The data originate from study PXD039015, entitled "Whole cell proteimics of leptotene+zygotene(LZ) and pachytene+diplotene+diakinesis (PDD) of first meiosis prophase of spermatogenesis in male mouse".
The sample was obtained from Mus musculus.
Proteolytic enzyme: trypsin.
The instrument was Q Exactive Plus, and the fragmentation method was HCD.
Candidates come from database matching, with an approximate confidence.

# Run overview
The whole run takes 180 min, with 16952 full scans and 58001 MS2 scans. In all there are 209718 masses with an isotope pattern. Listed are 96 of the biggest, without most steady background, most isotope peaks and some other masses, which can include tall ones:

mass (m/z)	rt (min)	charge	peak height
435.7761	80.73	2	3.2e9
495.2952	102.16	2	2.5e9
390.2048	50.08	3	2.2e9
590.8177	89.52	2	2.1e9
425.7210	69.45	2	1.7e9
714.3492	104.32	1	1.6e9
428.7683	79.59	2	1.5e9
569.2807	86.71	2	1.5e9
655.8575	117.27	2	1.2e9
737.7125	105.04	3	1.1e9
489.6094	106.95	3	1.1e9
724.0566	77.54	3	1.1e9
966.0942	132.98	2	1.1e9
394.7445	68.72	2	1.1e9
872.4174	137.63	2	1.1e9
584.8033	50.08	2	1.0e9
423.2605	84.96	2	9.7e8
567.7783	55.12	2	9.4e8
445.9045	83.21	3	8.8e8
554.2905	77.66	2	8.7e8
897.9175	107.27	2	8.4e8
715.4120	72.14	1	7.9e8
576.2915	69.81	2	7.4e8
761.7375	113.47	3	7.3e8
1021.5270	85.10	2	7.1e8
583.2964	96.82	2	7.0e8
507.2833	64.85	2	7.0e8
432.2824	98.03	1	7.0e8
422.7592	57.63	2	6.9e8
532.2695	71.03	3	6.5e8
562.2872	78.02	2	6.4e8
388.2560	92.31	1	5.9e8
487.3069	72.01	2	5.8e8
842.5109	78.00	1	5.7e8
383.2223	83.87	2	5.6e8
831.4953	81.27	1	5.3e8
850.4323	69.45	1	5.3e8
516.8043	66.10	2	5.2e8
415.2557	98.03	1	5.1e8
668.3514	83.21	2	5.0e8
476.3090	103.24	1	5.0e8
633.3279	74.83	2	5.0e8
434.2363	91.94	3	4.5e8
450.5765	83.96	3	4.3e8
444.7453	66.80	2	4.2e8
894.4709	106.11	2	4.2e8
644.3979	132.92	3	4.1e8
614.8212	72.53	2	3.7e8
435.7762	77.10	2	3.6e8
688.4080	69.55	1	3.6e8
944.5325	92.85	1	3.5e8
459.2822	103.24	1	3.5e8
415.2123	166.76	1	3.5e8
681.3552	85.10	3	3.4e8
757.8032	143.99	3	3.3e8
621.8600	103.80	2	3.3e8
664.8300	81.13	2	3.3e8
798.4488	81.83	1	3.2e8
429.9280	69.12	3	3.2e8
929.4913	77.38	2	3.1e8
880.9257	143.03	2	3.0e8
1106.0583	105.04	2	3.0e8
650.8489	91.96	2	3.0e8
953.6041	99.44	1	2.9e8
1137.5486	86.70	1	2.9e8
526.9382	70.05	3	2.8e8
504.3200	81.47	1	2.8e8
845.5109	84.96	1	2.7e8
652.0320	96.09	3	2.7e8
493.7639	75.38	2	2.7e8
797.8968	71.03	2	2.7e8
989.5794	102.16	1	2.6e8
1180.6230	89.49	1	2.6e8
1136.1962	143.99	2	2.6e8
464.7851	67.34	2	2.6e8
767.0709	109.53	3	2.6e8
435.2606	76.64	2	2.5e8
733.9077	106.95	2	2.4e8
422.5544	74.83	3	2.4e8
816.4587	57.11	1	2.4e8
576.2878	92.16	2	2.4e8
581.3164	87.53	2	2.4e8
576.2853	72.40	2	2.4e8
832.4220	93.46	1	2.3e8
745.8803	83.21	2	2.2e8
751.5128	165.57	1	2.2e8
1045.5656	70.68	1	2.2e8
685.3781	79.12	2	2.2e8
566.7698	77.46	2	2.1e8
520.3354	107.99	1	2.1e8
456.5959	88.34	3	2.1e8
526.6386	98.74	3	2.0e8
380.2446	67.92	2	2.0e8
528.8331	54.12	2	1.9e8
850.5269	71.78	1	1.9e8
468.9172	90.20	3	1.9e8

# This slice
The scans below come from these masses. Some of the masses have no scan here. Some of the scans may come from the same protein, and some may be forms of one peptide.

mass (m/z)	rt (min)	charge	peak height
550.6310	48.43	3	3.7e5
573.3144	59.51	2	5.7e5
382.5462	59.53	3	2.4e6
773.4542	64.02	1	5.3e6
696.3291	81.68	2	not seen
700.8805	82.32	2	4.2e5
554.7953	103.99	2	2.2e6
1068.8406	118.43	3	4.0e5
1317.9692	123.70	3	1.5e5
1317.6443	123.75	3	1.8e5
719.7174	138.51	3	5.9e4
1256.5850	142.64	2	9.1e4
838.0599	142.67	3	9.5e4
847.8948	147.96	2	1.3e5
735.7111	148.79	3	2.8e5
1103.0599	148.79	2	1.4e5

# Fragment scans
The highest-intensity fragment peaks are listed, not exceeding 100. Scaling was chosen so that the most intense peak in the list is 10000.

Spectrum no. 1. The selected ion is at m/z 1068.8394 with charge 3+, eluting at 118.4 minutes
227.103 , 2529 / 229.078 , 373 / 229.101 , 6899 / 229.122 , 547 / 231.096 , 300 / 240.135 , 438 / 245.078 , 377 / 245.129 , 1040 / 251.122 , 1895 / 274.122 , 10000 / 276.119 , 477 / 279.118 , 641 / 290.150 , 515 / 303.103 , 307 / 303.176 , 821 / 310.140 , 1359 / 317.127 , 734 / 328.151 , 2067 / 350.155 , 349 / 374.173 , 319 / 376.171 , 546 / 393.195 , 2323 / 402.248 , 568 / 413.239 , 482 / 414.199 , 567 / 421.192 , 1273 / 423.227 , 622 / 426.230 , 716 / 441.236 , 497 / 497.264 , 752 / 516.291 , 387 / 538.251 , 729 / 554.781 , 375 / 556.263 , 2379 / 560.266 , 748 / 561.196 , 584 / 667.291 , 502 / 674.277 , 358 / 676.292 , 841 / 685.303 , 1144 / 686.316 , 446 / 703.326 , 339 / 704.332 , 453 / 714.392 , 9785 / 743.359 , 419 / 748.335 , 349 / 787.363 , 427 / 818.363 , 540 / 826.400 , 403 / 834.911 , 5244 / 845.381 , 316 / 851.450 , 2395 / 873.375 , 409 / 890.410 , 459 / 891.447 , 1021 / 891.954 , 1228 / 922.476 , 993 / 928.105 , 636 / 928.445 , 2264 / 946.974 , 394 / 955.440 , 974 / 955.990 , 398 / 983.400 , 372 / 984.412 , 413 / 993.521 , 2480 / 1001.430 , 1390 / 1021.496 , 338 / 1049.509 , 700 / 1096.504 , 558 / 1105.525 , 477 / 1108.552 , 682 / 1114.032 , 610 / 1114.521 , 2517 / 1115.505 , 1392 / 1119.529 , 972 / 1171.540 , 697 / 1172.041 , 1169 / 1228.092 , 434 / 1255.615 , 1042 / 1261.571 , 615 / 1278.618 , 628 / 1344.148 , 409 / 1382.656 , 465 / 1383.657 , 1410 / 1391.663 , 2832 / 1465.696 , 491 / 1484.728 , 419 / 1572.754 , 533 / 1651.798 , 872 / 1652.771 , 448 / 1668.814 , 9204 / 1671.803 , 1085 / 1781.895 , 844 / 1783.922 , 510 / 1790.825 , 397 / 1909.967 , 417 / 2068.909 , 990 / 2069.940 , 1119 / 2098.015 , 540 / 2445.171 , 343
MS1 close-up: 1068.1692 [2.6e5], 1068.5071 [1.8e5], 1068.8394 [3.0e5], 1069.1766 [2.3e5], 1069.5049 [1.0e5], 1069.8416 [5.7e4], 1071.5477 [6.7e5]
Assignment: none found

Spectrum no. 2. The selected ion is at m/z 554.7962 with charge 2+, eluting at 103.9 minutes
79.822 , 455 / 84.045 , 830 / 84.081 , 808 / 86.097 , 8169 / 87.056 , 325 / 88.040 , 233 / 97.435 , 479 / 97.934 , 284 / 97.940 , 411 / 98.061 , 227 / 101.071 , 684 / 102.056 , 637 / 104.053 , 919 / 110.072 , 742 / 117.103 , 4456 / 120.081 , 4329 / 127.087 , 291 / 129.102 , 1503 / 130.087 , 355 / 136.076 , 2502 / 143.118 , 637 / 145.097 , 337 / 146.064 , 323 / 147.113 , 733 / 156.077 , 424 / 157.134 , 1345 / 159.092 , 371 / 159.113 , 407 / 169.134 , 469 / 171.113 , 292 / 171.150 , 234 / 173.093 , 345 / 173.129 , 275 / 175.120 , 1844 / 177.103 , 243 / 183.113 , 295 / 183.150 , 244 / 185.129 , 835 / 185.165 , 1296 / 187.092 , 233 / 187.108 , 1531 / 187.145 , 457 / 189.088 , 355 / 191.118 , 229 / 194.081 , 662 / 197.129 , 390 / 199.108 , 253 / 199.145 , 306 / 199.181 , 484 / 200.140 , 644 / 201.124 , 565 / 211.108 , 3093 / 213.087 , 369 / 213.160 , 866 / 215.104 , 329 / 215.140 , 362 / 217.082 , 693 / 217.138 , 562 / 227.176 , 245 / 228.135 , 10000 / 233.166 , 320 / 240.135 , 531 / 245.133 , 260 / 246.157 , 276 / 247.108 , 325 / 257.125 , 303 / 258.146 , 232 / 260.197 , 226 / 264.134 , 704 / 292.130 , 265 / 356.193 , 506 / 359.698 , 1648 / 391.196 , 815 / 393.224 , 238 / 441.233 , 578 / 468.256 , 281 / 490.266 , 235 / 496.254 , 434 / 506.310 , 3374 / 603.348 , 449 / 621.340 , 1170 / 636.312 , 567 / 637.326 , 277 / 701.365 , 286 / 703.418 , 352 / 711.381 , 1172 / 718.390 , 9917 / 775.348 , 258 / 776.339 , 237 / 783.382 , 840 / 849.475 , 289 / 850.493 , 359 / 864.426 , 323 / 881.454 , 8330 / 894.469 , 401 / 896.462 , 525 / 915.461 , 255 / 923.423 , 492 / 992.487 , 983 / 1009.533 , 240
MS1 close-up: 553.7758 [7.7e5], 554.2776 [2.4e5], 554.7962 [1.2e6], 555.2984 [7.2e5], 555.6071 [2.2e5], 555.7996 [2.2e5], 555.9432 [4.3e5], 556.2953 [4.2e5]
Assignment: VQYPDLFAR, 0.99
Protein: Homeodomain protein EPX (Esx1, Q9Z2U3)
Marked peaks: 175.120 = y1, 246.157 = y2, 393.224 = y3, 506.310 = y4, 621.340 = y5, 718.390 = y6, 359.698 = y6^2, 881.454 = y7, 441.233 = y7^2, 228.135 = b2, 391.196 = b3, 701.365 = y6-NH3, 864.426 = y7-NH3, 992.487 = y8-NH3, 496.254 = y8-H2O^2, 211.108 = b2-NH3, 200.140 = a2, 213.087 = int(PD), 264.134 = int(QY-CO), 292.130 = int(QY), 84.045 = Q-NH3 immonium, 86.097 = L/I immonium, 88.040 = D immonium, 101.071 = Q immonium, 120.081 = F immonium, 136.076 = Y immonium

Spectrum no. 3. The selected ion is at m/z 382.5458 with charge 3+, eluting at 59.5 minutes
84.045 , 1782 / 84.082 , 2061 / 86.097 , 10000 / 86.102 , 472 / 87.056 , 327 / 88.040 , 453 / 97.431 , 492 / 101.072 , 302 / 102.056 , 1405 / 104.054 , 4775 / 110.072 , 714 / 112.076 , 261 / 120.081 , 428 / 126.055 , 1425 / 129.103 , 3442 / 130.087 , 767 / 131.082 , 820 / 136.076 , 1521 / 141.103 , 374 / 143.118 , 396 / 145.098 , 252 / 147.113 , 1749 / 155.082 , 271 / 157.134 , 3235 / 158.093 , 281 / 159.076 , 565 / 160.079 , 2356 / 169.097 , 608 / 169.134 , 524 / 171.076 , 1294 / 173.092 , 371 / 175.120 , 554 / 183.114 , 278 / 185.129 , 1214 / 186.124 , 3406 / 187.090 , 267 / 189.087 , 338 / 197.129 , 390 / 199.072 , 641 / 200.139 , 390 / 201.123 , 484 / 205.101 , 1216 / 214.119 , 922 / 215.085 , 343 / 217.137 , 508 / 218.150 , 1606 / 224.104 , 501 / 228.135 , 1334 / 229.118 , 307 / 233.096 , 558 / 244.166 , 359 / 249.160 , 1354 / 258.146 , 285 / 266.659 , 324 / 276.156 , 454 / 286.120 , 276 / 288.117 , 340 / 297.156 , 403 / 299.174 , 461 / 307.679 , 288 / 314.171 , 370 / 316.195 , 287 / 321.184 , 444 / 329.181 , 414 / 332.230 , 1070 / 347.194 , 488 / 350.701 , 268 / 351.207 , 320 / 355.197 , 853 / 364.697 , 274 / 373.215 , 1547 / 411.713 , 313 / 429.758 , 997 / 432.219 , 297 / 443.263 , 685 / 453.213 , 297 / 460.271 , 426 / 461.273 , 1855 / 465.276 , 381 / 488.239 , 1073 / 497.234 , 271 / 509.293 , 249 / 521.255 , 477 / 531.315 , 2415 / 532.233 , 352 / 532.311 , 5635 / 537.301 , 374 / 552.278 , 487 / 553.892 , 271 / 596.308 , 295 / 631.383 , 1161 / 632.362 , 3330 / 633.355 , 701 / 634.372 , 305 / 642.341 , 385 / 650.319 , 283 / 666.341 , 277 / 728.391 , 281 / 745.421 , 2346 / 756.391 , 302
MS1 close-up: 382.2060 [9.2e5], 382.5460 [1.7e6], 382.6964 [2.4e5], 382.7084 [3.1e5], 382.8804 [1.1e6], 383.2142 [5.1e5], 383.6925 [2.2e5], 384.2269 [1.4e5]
Assignment: ESAINVAEGKK, 0.99
Protein: Stomatin-like protein 2, mitochondrial (Stoml2, Q99JB2)
Marked peaks: 147.113 = y1, 332.230 = y3, 461.273 = y4, 532.311 = y5, 266.659 = y5^2, 631.383 = y6, 316.195 = y6^2, 745.421 = y7, 373.215 = y7^2, 429.758 = y8^2, 465.276 = y9^2, 288.117 = b3, 129.103 = y1-H2O, 130.087 = y1-NH3, 443.263 = y4-H2O, 258.146 = y5-NH3^2, 307.679 = y6-NH3^2, 728.391 = y7-NH3, 364.697 = y7-NH3^2, 199.072 = b2-H2O, 497.234 = b5-H2O, 596.308 = b6-H2O, 102.056 = a1, 189.087 = a2, 299.174 = int(AIN), 84.045 = E-H2O immonium, 84.082 = K-NH3 immonium, 86.097 = L/I immonium, 87.056 = N immonium

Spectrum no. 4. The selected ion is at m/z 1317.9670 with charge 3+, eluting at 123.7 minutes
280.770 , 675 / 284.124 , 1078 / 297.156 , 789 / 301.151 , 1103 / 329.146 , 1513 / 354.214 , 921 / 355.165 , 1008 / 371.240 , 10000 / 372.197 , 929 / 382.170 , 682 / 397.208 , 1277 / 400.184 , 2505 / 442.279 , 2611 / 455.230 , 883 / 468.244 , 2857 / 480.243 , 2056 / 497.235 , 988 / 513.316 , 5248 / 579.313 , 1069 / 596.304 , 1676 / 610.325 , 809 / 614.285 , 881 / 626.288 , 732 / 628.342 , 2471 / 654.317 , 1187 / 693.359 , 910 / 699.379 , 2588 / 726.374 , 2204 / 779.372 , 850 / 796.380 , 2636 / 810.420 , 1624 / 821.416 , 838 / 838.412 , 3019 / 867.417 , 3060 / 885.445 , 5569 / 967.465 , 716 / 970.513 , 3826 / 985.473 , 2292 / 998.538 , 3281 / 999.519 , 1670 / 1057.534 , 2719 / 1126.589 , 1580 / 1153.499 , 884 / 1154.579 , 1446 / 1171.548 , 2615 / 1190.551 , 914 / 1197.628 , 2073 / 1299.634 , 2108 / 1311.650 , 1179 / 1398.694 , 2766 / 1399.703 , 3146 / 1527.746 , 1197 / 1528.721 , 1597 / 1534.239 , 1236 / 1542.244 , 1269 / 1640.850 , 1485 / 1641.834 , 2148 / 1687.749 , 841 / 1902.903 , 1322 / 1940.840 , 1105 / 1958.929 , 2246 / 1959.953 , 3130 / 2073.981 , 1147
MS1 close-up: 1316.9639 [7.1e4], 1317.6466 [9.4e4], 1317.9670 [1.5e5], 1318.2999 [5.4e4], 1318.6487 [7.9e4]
Assignment: GEAAAPVAEAPQAWN(+0.98)GNENLGGGFLESNAQLGEADAAPVR via the M+2 peak, 0.55; GEAAAPVAEAPQAWNGN(+0.98)ENLGGGFLESNAQLGEADAAPVR via the M+2 peak, 0.10; GEAAAPVAEAPQAWNGNEN(+0.98)LGGGFLESNAQLGEADAAPVR via the M+2 peak, 0.10; GEAAAPVAEAPQAWNGNENLGGGFLESNAQLGEADAAPVR via the M+3 peak, 0.05; something unlisted, 0.20
Protein: Homeodomain protein EPX (Esx1, Q9Z2U3), if the peptide is right
Marked peaks, assuming the first: 371.240 = y3, 442.279 = y4, 513.316 = y5, 628.342 = y6, 699.379 = y7, 885.445 = y9, 998.538 = y10, 1126.589 = y11, 1197.628 = y12, 1311.650 = y13, 1398.694 = y14, 1527.746 = y15, 1640.850 = y16, 1958.929 = y20, 1542.244 = y30^2, 329.146 = b4, 400.184 = b5, 497.235 = b6, 596.304 = b7, 796.380 = b9, 867.417 = b10, 354.214 = y3-NH3, 610.325 = y6-H2O, 810.420 = y8-H2O, 382.170 = b5-H2O, 301.151 = a4, 297.156 = int(APQ), 397.208 = int(PVAE), 468.244 = int(PVAEA), 1399.703 = y14 isotope

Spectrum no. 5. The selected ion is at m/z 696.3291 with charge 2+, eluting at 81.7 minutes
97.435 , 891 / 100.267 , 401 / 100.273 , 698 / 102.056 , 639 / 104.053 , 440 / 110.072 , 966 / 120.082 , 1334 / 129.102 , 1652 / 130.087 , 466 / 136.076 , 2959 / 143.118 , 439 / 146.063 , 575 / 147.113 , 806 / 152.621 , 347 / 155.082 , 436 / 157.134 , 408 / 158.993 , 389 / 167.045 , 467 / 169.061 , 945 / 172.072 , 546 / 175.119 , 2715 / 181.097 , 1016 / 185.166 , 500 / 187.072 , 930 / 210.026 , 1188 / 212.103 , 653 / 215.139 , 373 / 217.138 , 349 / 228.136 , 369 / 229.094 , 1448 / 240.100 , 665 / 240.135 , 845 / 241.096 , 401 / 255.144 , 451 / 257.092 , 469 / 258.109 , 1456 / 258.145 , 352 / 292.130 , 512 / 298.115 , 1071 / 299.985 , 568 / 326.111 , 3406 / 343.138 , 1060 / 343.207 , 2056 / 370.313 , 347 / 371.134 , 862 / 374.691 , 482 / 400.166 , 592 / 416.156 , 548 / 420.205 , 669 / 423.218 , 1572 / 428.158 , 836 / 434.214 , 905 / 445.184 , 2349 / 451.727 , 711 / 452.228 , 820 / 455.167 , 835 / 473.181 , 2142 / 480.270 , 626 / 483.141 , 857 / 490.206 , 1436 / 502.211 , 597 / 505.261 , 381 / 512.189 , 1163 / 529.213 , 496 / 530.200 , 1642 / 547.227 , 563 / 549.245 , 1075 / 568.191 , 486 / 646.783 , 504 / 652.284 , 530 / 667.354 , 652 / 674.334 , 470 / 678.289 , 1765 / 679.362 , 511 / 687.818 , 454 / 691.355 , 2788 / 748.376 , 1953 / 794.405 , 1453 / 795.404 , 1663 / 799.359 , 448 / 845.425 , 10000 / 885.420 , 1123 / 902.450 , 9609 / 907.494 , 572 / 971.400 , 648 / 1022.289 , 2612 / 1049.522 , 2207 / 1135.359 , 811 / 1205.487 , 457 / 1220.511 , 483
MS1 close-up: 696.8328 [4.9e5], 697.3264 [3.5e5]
Assignment: unknown

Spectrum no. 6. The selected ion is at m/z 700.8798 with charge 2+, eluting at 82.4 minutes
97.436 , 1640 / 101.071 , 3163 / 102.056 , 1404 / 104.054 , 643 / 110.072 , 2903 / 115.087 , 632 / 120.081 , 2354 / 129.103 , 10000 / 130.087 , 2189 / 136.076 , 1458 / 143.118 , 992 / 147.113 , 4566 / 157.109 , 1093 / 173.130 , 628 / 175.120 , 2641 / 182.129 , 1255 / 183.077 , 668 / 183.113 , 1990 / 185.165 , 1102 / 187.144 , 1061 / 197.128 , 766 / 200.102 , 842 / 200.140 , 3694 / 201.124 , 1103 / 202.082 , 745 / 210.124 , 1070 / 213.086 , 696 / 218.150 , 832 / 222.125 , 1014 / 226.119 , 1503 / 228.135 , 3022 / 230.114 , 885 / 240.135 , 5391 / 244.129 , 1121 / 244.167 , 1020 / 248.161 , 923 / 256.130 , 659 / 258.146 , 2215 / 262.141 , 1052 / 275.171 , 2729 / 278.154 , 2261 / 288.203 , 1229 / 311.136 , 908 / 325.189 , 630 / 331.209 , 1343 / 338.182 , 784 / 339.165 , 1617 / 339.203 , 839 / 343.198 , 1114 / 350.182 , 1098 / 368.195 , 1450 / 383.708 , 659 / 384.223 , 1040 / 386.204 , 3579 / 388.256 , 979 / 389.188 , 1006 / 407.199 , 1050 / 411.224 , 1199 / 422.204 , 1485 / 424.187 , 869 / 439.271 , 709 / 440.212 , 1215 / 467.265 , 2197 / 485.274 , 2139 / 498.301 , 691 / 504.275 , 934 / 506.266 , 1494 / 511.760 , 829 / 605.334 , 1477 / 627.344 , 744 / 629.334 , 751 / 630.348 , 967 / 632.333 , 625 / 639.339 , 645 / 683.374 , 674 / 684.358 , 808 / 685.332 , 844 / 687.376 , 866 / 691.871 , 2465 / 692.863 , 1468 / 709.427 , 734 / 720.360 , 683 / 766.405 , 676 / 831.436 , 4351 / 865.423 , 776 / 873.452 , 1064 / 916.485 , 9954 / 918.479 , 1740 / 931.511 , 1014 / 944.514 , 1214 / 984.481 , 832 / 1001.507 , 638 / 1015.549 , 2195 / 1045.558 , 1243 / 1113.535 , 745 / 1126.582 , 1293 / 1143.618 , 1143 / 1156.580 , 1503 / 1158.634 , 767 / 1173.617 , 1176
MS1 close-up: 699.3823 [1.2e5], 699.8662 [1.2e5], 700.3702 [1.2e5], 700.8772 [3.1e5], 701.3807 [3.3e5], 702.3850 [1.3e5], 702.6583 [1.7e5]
Assignment: EKQVPVDVVEMK, 0.99
Protein: Eukaryotic translation initiation factor 3 subunit B (Eif3b, Q8JZQ9)
Marked peaks: 147.113 = y1, 278.154 = y2, 407.199 = y3, 506.266 = y4, 605.334 = y5, 720.360 = y6, 916.485 = y8, 1015.549 = y9, 1143.618 = y10, 258.146 = b2, 386.204 = b3, 485.274 = b4, 129.103 = y1-H2O, 130.087 = y1-NH3, 389.188 = y3-H2O, 1126.582 = y10-NH3, 240.135 = b2-H2O, 368.195 = b3-H2O, 467.265 = b4-H2O, 102.056 = a1, 691.871 = precursor-H2O^2, 325.189 = int(QVP), 411.224 = int(VPVD), 639.339 = int(PVDVVE), 101.071 = Q immonium, 104.054 = M immonium

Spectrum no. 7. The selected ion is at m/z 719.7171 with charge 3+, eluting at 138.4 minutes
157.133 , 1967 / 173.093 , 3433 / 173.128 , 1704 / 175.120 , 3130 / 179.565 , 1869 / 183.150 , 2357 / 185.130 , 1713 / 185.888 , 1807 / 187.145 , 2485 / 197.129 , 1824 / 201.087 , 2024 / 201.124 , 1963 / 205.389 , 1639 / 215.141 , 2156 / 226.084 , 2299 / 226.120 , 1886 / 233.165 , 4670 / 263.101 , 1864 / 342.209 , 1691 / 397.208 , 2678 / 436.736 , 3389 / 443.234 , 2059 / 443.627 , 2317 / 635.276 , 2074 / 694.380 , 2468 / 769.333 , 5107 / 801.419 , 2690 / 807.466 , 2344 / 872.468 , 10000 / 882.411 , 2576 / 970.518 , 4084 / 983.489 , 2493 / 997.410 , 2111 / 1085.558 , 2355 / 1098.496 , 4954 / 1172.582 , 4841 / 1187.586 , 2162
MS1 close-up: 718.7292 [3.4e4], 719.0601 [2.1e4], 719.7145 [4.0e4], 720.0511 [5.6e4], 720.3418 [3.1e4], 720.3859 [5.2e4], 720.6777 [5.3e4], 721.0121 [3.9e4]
Assignment: SRPLEFAAISDYLDTFALK, 0.90
Protein: Sorting nexin-30 (Snx30, Q8CE50)
Marked peaks: 694.380 = y6, 807.466 = y7, 970.518 = y8, 1085.558 = y9, 1172.582 = y10, 801.419 = b7, 872.468 = b8, 436.736 = b8^2, 1187.586 = b11

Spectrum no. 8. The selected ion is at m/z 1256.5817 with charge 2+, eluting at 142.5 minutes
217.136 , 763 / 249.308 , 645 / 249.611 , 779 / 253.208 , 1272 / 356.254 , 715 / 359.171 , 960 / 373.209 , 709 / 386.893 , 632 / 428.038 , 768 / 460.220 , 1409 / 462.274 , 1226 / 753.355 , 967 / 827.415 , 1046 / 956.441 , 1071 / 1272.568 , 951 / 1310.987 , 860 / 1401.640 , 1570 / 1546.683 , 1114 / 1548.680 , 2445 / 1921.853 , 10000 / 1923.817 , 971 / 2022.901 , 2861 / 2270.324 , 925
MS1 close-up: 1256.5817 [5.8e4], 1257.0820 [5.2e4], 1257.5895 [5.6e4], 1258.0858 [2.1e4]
Assignment: FATGITPFEFENMAESTGMYLR, 0.90
Protein: Zinc finger CCHC domain-containing protein 8 (Zcchc8, Q9CYA6)
Marked peaks: 827.415 = y7, 956.441 = y8, 1272.568 = y11, 1401.640 = y12, 1548.680 = y13, 1921.853 = y16, 2022.901 = y17, 359.171 = b4-H2O, 373.209 = int(TGIT)

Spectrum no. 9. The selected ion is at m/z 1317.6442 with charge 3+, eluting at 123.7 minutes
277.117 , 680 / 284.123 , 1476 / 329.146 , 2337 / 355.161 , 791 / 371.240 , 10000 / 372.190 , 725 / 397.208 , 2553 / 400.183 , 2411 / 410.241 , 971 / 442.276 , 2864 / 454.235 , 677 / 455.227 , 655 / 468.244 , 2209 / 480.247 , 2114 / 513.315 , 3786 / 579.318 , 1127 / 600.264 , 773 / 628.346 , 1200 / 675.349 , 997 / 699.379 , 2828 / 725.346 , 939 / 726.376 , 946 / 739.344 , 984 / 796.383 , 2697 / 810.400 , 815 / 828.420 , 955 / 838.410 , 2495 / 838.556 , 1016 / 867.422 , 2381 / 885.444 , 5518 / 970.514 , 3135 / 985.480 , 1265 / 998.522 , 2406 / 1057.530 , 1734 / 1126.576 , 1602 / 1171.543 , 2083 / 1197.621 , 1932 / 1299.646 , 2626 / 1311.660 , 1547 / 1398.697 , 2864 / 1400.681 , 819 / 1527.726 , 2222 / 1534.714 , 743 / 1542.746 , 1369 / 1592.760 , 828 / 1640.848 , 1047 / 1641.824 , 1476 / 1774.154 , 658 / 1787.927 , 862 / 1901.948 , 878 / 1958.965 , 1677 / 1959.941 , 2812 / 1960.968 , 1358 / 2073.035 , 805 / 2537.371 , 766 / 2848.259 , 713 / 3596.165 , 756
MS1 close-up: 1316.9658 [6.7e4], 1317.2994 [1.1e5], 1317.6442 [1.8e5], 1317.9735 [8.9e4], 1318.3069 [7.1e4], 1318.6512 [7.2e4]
Assignment: GEAAAPVAEAPQAWNGNENLGGGFLESNAQLGEADAAPVR via the M+2 peak, 0.65; GEAAAPVAEAPQAWN(+0.98)GNENLGGGFLESNAQLGEADAAPVR via the M+1 peak, 0.20
Protein: Homeodomain protein EPX (Esx1, Q9Z2U3)
Marked peaks, assuming the first: 371.240 = y3, 442.276 = y4, 513.315 = y5, 628.346 = y6, 699.379 = y7, 828.420 = y8, 885.444 = y9, 998.522 = y10, 1126.576 = y11, 1197.621 = y12, 1311.660 = y13, 1398.697 = y14, 1527.726 = y15, 1901.948 = y19, 1958.965 = y20, 329.146 = b4, 400.183 = b5, 796.383 = b9, 867.422 = b10, 372.190 = a5, 355.161 = int(DAAP), 397.208 = int(PVAE), 468.244 = int(PVAEA)

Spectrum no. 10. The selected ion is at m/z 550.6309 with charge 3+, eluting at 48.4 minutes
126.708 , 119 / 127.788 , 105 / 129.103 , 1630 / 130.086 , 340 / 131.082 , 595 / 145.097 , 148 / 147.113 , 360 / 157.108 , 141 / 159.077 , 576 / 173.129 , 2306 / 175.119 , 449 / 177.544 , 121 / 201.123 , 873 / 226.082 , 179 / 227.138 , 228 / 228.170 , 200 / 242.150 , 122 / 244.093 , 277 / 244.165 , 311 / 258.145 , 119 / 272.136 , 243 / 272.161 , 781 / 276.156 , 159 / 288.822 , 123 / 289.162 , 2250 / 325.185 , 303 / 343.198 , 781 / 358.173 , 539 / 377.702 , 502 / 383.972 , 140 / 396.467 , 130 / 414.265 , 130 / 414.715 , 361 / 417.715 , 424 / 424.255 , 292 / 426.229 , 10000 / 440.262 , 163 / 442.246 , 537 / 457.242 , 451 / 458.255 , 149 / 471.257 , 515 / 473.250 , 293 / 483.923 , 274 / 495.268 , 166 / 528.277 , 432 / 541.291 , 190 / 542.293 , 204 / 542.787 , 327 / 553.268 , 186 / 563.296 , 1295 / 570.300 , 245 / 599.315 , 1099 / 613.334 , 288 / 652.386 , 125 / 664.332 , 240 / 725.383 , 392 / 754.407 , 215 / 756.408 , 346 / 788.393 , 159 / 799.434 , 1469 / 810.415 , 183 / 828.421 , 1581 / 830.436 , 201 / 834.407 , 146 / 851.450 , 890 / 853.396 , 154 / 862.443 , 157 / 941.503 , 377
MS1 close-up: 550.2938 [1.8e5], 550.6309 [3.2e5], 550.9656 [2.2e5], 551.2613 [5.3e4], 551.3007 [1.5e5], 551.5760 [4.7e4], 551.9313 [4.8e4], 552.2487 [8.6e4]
Assignment: TVAAVKNDPPPRDNR, 0.99
Protein: Kinesin-like protein KIF2A (Kif2a, P28740)
Marked peaks: 175.119 = y1, 289.162 = y2, 377.702 = y6^2, 851.450 = y7, 426.229 = y7^2, 725.383 = y13^2, 483.923 = y13^3, 201.123 = b2, 272.161 = b3, 343.198 = b4, 799.434 = b8, 157.108 = y1-H2O, 272.136 = y2-NH3, 417.715 = y7-NH3^2, 325.185 = b4-H2O, 424.255 = b5-H2O, 173.129 = a2, 244.165 = a3, 228.170 = int(VK), 242.150 = int(VAA), 358.173 = int(KND), 457.242 = int(VKND), 563.296 = int(PPPRD)

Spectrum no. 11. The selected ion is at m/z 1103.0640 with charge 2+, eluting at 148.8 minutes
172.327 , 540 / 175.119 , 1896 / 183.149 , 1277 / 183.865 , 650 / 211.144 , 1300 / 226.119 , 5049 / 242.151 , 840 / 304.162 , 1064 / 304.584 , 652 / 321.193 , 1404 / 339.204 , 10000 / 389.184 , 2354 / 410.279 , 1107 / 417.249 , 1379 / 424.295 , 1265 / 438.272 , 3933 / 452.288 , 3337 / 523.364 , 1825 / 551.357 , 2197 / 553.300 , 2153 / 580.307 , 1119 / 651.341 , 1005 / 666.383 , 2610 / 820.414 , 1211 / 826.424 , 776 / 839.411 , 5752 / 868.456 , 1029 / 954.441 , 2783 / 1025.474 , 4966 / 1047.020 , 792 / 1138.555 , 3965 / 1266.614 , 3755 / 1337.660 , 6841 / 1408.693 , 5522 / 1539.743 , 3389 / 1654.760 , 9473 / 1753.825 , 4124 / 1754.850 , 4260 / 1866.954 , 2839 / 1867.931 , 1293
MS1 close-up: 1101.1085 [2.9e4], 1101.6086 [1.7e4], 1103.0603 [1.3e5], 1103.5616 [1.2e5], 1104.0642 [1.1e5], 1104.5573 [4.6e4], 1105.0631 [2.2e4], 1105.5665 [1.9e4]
Assignment: LPQLVDMAAQIADGMAYIER, 0.99
Protein: Tyrosine-protein kinase Yes (Yes1, Q04736)
Marked peaks: 175.119 = y1, 304.162 = y2, 417.249 = y3, 580.307 = y4, 651.341 = y5, 839.411 = y7, 954.441 = y8, 1025.474 = y9, 1138.555 = y10, 1266.614 = y11, 1337.660 = y12, 1408.693 = y13, 1539.743 = y14, 1654.760 = y15, 1753.825 = y16, 211.144 = b2, 339.204 = b3, 452.288 = b4, 551.357 = b5, 666.383 = b6, 868.456 = b8, 321.193 = b3-H2O, 183.149 = a2, 424.295 = a4, 523.364 = a5, 226.119 = int(PQ), 242.151 = int(QL), 438.272 = int(PQLV), 553.300 = int(PQLVD)

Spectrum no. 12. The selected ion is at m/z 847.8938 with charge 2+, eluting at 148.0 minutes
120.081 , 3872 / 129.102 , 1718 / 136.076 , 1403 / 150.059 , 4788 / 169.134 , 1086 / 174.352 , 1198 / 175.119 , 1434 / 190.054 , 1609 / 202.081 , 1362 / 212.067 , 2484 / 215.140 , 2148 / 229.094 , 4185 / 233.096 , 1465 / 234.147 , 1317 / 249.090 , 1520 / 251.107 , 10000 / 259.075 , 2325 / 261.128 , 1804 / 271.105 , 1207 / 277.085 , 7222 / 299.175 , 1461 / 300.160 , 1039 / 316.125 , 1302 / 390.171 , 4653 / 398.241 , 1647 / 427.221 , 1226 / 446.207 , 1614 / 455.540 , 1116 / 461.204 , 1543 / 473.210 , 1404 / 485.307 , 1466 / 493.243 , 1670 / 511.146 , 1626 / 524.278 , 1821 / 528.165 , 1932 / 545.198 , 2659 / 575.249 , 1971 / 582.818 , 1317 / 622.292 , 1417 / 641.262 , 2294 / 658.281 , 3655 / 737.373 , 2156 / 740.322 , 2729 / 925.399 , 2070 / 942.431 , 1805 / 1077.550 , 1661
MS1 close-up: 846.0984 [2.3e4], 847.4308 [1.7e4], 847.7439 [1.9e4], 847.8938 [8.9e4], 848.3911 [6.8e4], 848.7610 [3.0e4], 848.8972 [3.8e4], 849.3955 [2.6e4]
Assignment: NNSNDIVNAIM(+15.99)ELTM, 0.99
Protein: Nascent polypeptide-associated complex subunit alpha (Naca, Q60817)
Marked peaks: 150.059 = y1, 251.107 = y2, 229.094 = b2, 316.125 = b3, 545.198 = b5, 658.281 = b6, 942.431 = b9, 233.096 = y2-H2O, 212.067 = b2-NH3, 528.165 = b5-NH3, 740.322 = b7-NH3, 925.399 = b9-NH3, 202.081 = int(NS), 215.140 = int(LT), 249.090 = int(M(+15.99)E-CO), 259.075 = int(M(+15.99)E-H2O), 261.128 = int(IM(+15.99)), 277.085 = int(M(+15.99)E), 390.171 = int(IM(+15.99)E), 398.241 = int(IVNA), 446.207 = int(NAIM(+15.99)), 461.204 = int(AIM(+15.99)E)

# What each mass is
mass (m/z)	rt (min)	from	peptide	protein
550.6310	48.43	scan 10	TVAAVKNDPPPRDNR	Kif2a
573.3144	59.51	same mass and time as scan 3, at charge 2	ESAINVAEGKK	Stoml2
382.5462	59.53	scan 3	ESAINVAEGKK	Stoml2
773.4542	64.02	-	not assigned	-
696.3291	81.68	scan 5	not assigned	-
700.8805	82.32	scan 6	EKQVPVDVVEMK	Eif3b
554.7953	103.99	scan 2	VQYPDLFAR	Esx1
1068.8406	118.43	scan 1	not assigned	-
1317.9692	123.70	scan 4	GEAAAPVAEAPQAWN(+0.98)GNENLGGGFLESNAQLGEADAAPVR via the M+2 peak (uncertain)	Esx1, if the peptide is right
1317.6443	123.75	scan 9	GEAAAPVAEAPQAWNGNENLGGGFLESNAQLGEADAAPVR via the M+2 peak (uncertain)	Esx1
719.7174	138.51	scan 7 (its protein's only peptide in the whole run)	SRPLEFAAISDYLDTFALK	Snx30 (rests on one peptide)
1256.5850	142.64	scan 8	FATGITPFEFENMAESTGMYLR	Zcchc8
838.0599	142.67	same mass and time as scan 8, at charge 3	FATGITPFEFENMAESTGMYLR	Zcchc8
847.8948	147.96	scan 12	NNSNDIVNAIM(+15.99)ELTM	Naca
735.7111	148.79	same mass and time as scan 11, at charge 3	LPQLVDMAAQIADGMAYIER	Yes1
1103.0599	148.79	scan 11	LPQLVDMAAQIADGMAYIER	Yes1

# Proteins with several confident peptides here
- Scans 2 and 9: 2 peptides of Homeodomain protein EPX (Esx1, Q9Z2U3). These scans cover residues 100-139 and 213-221 of its 387 residues. Scan 4 may belong here too.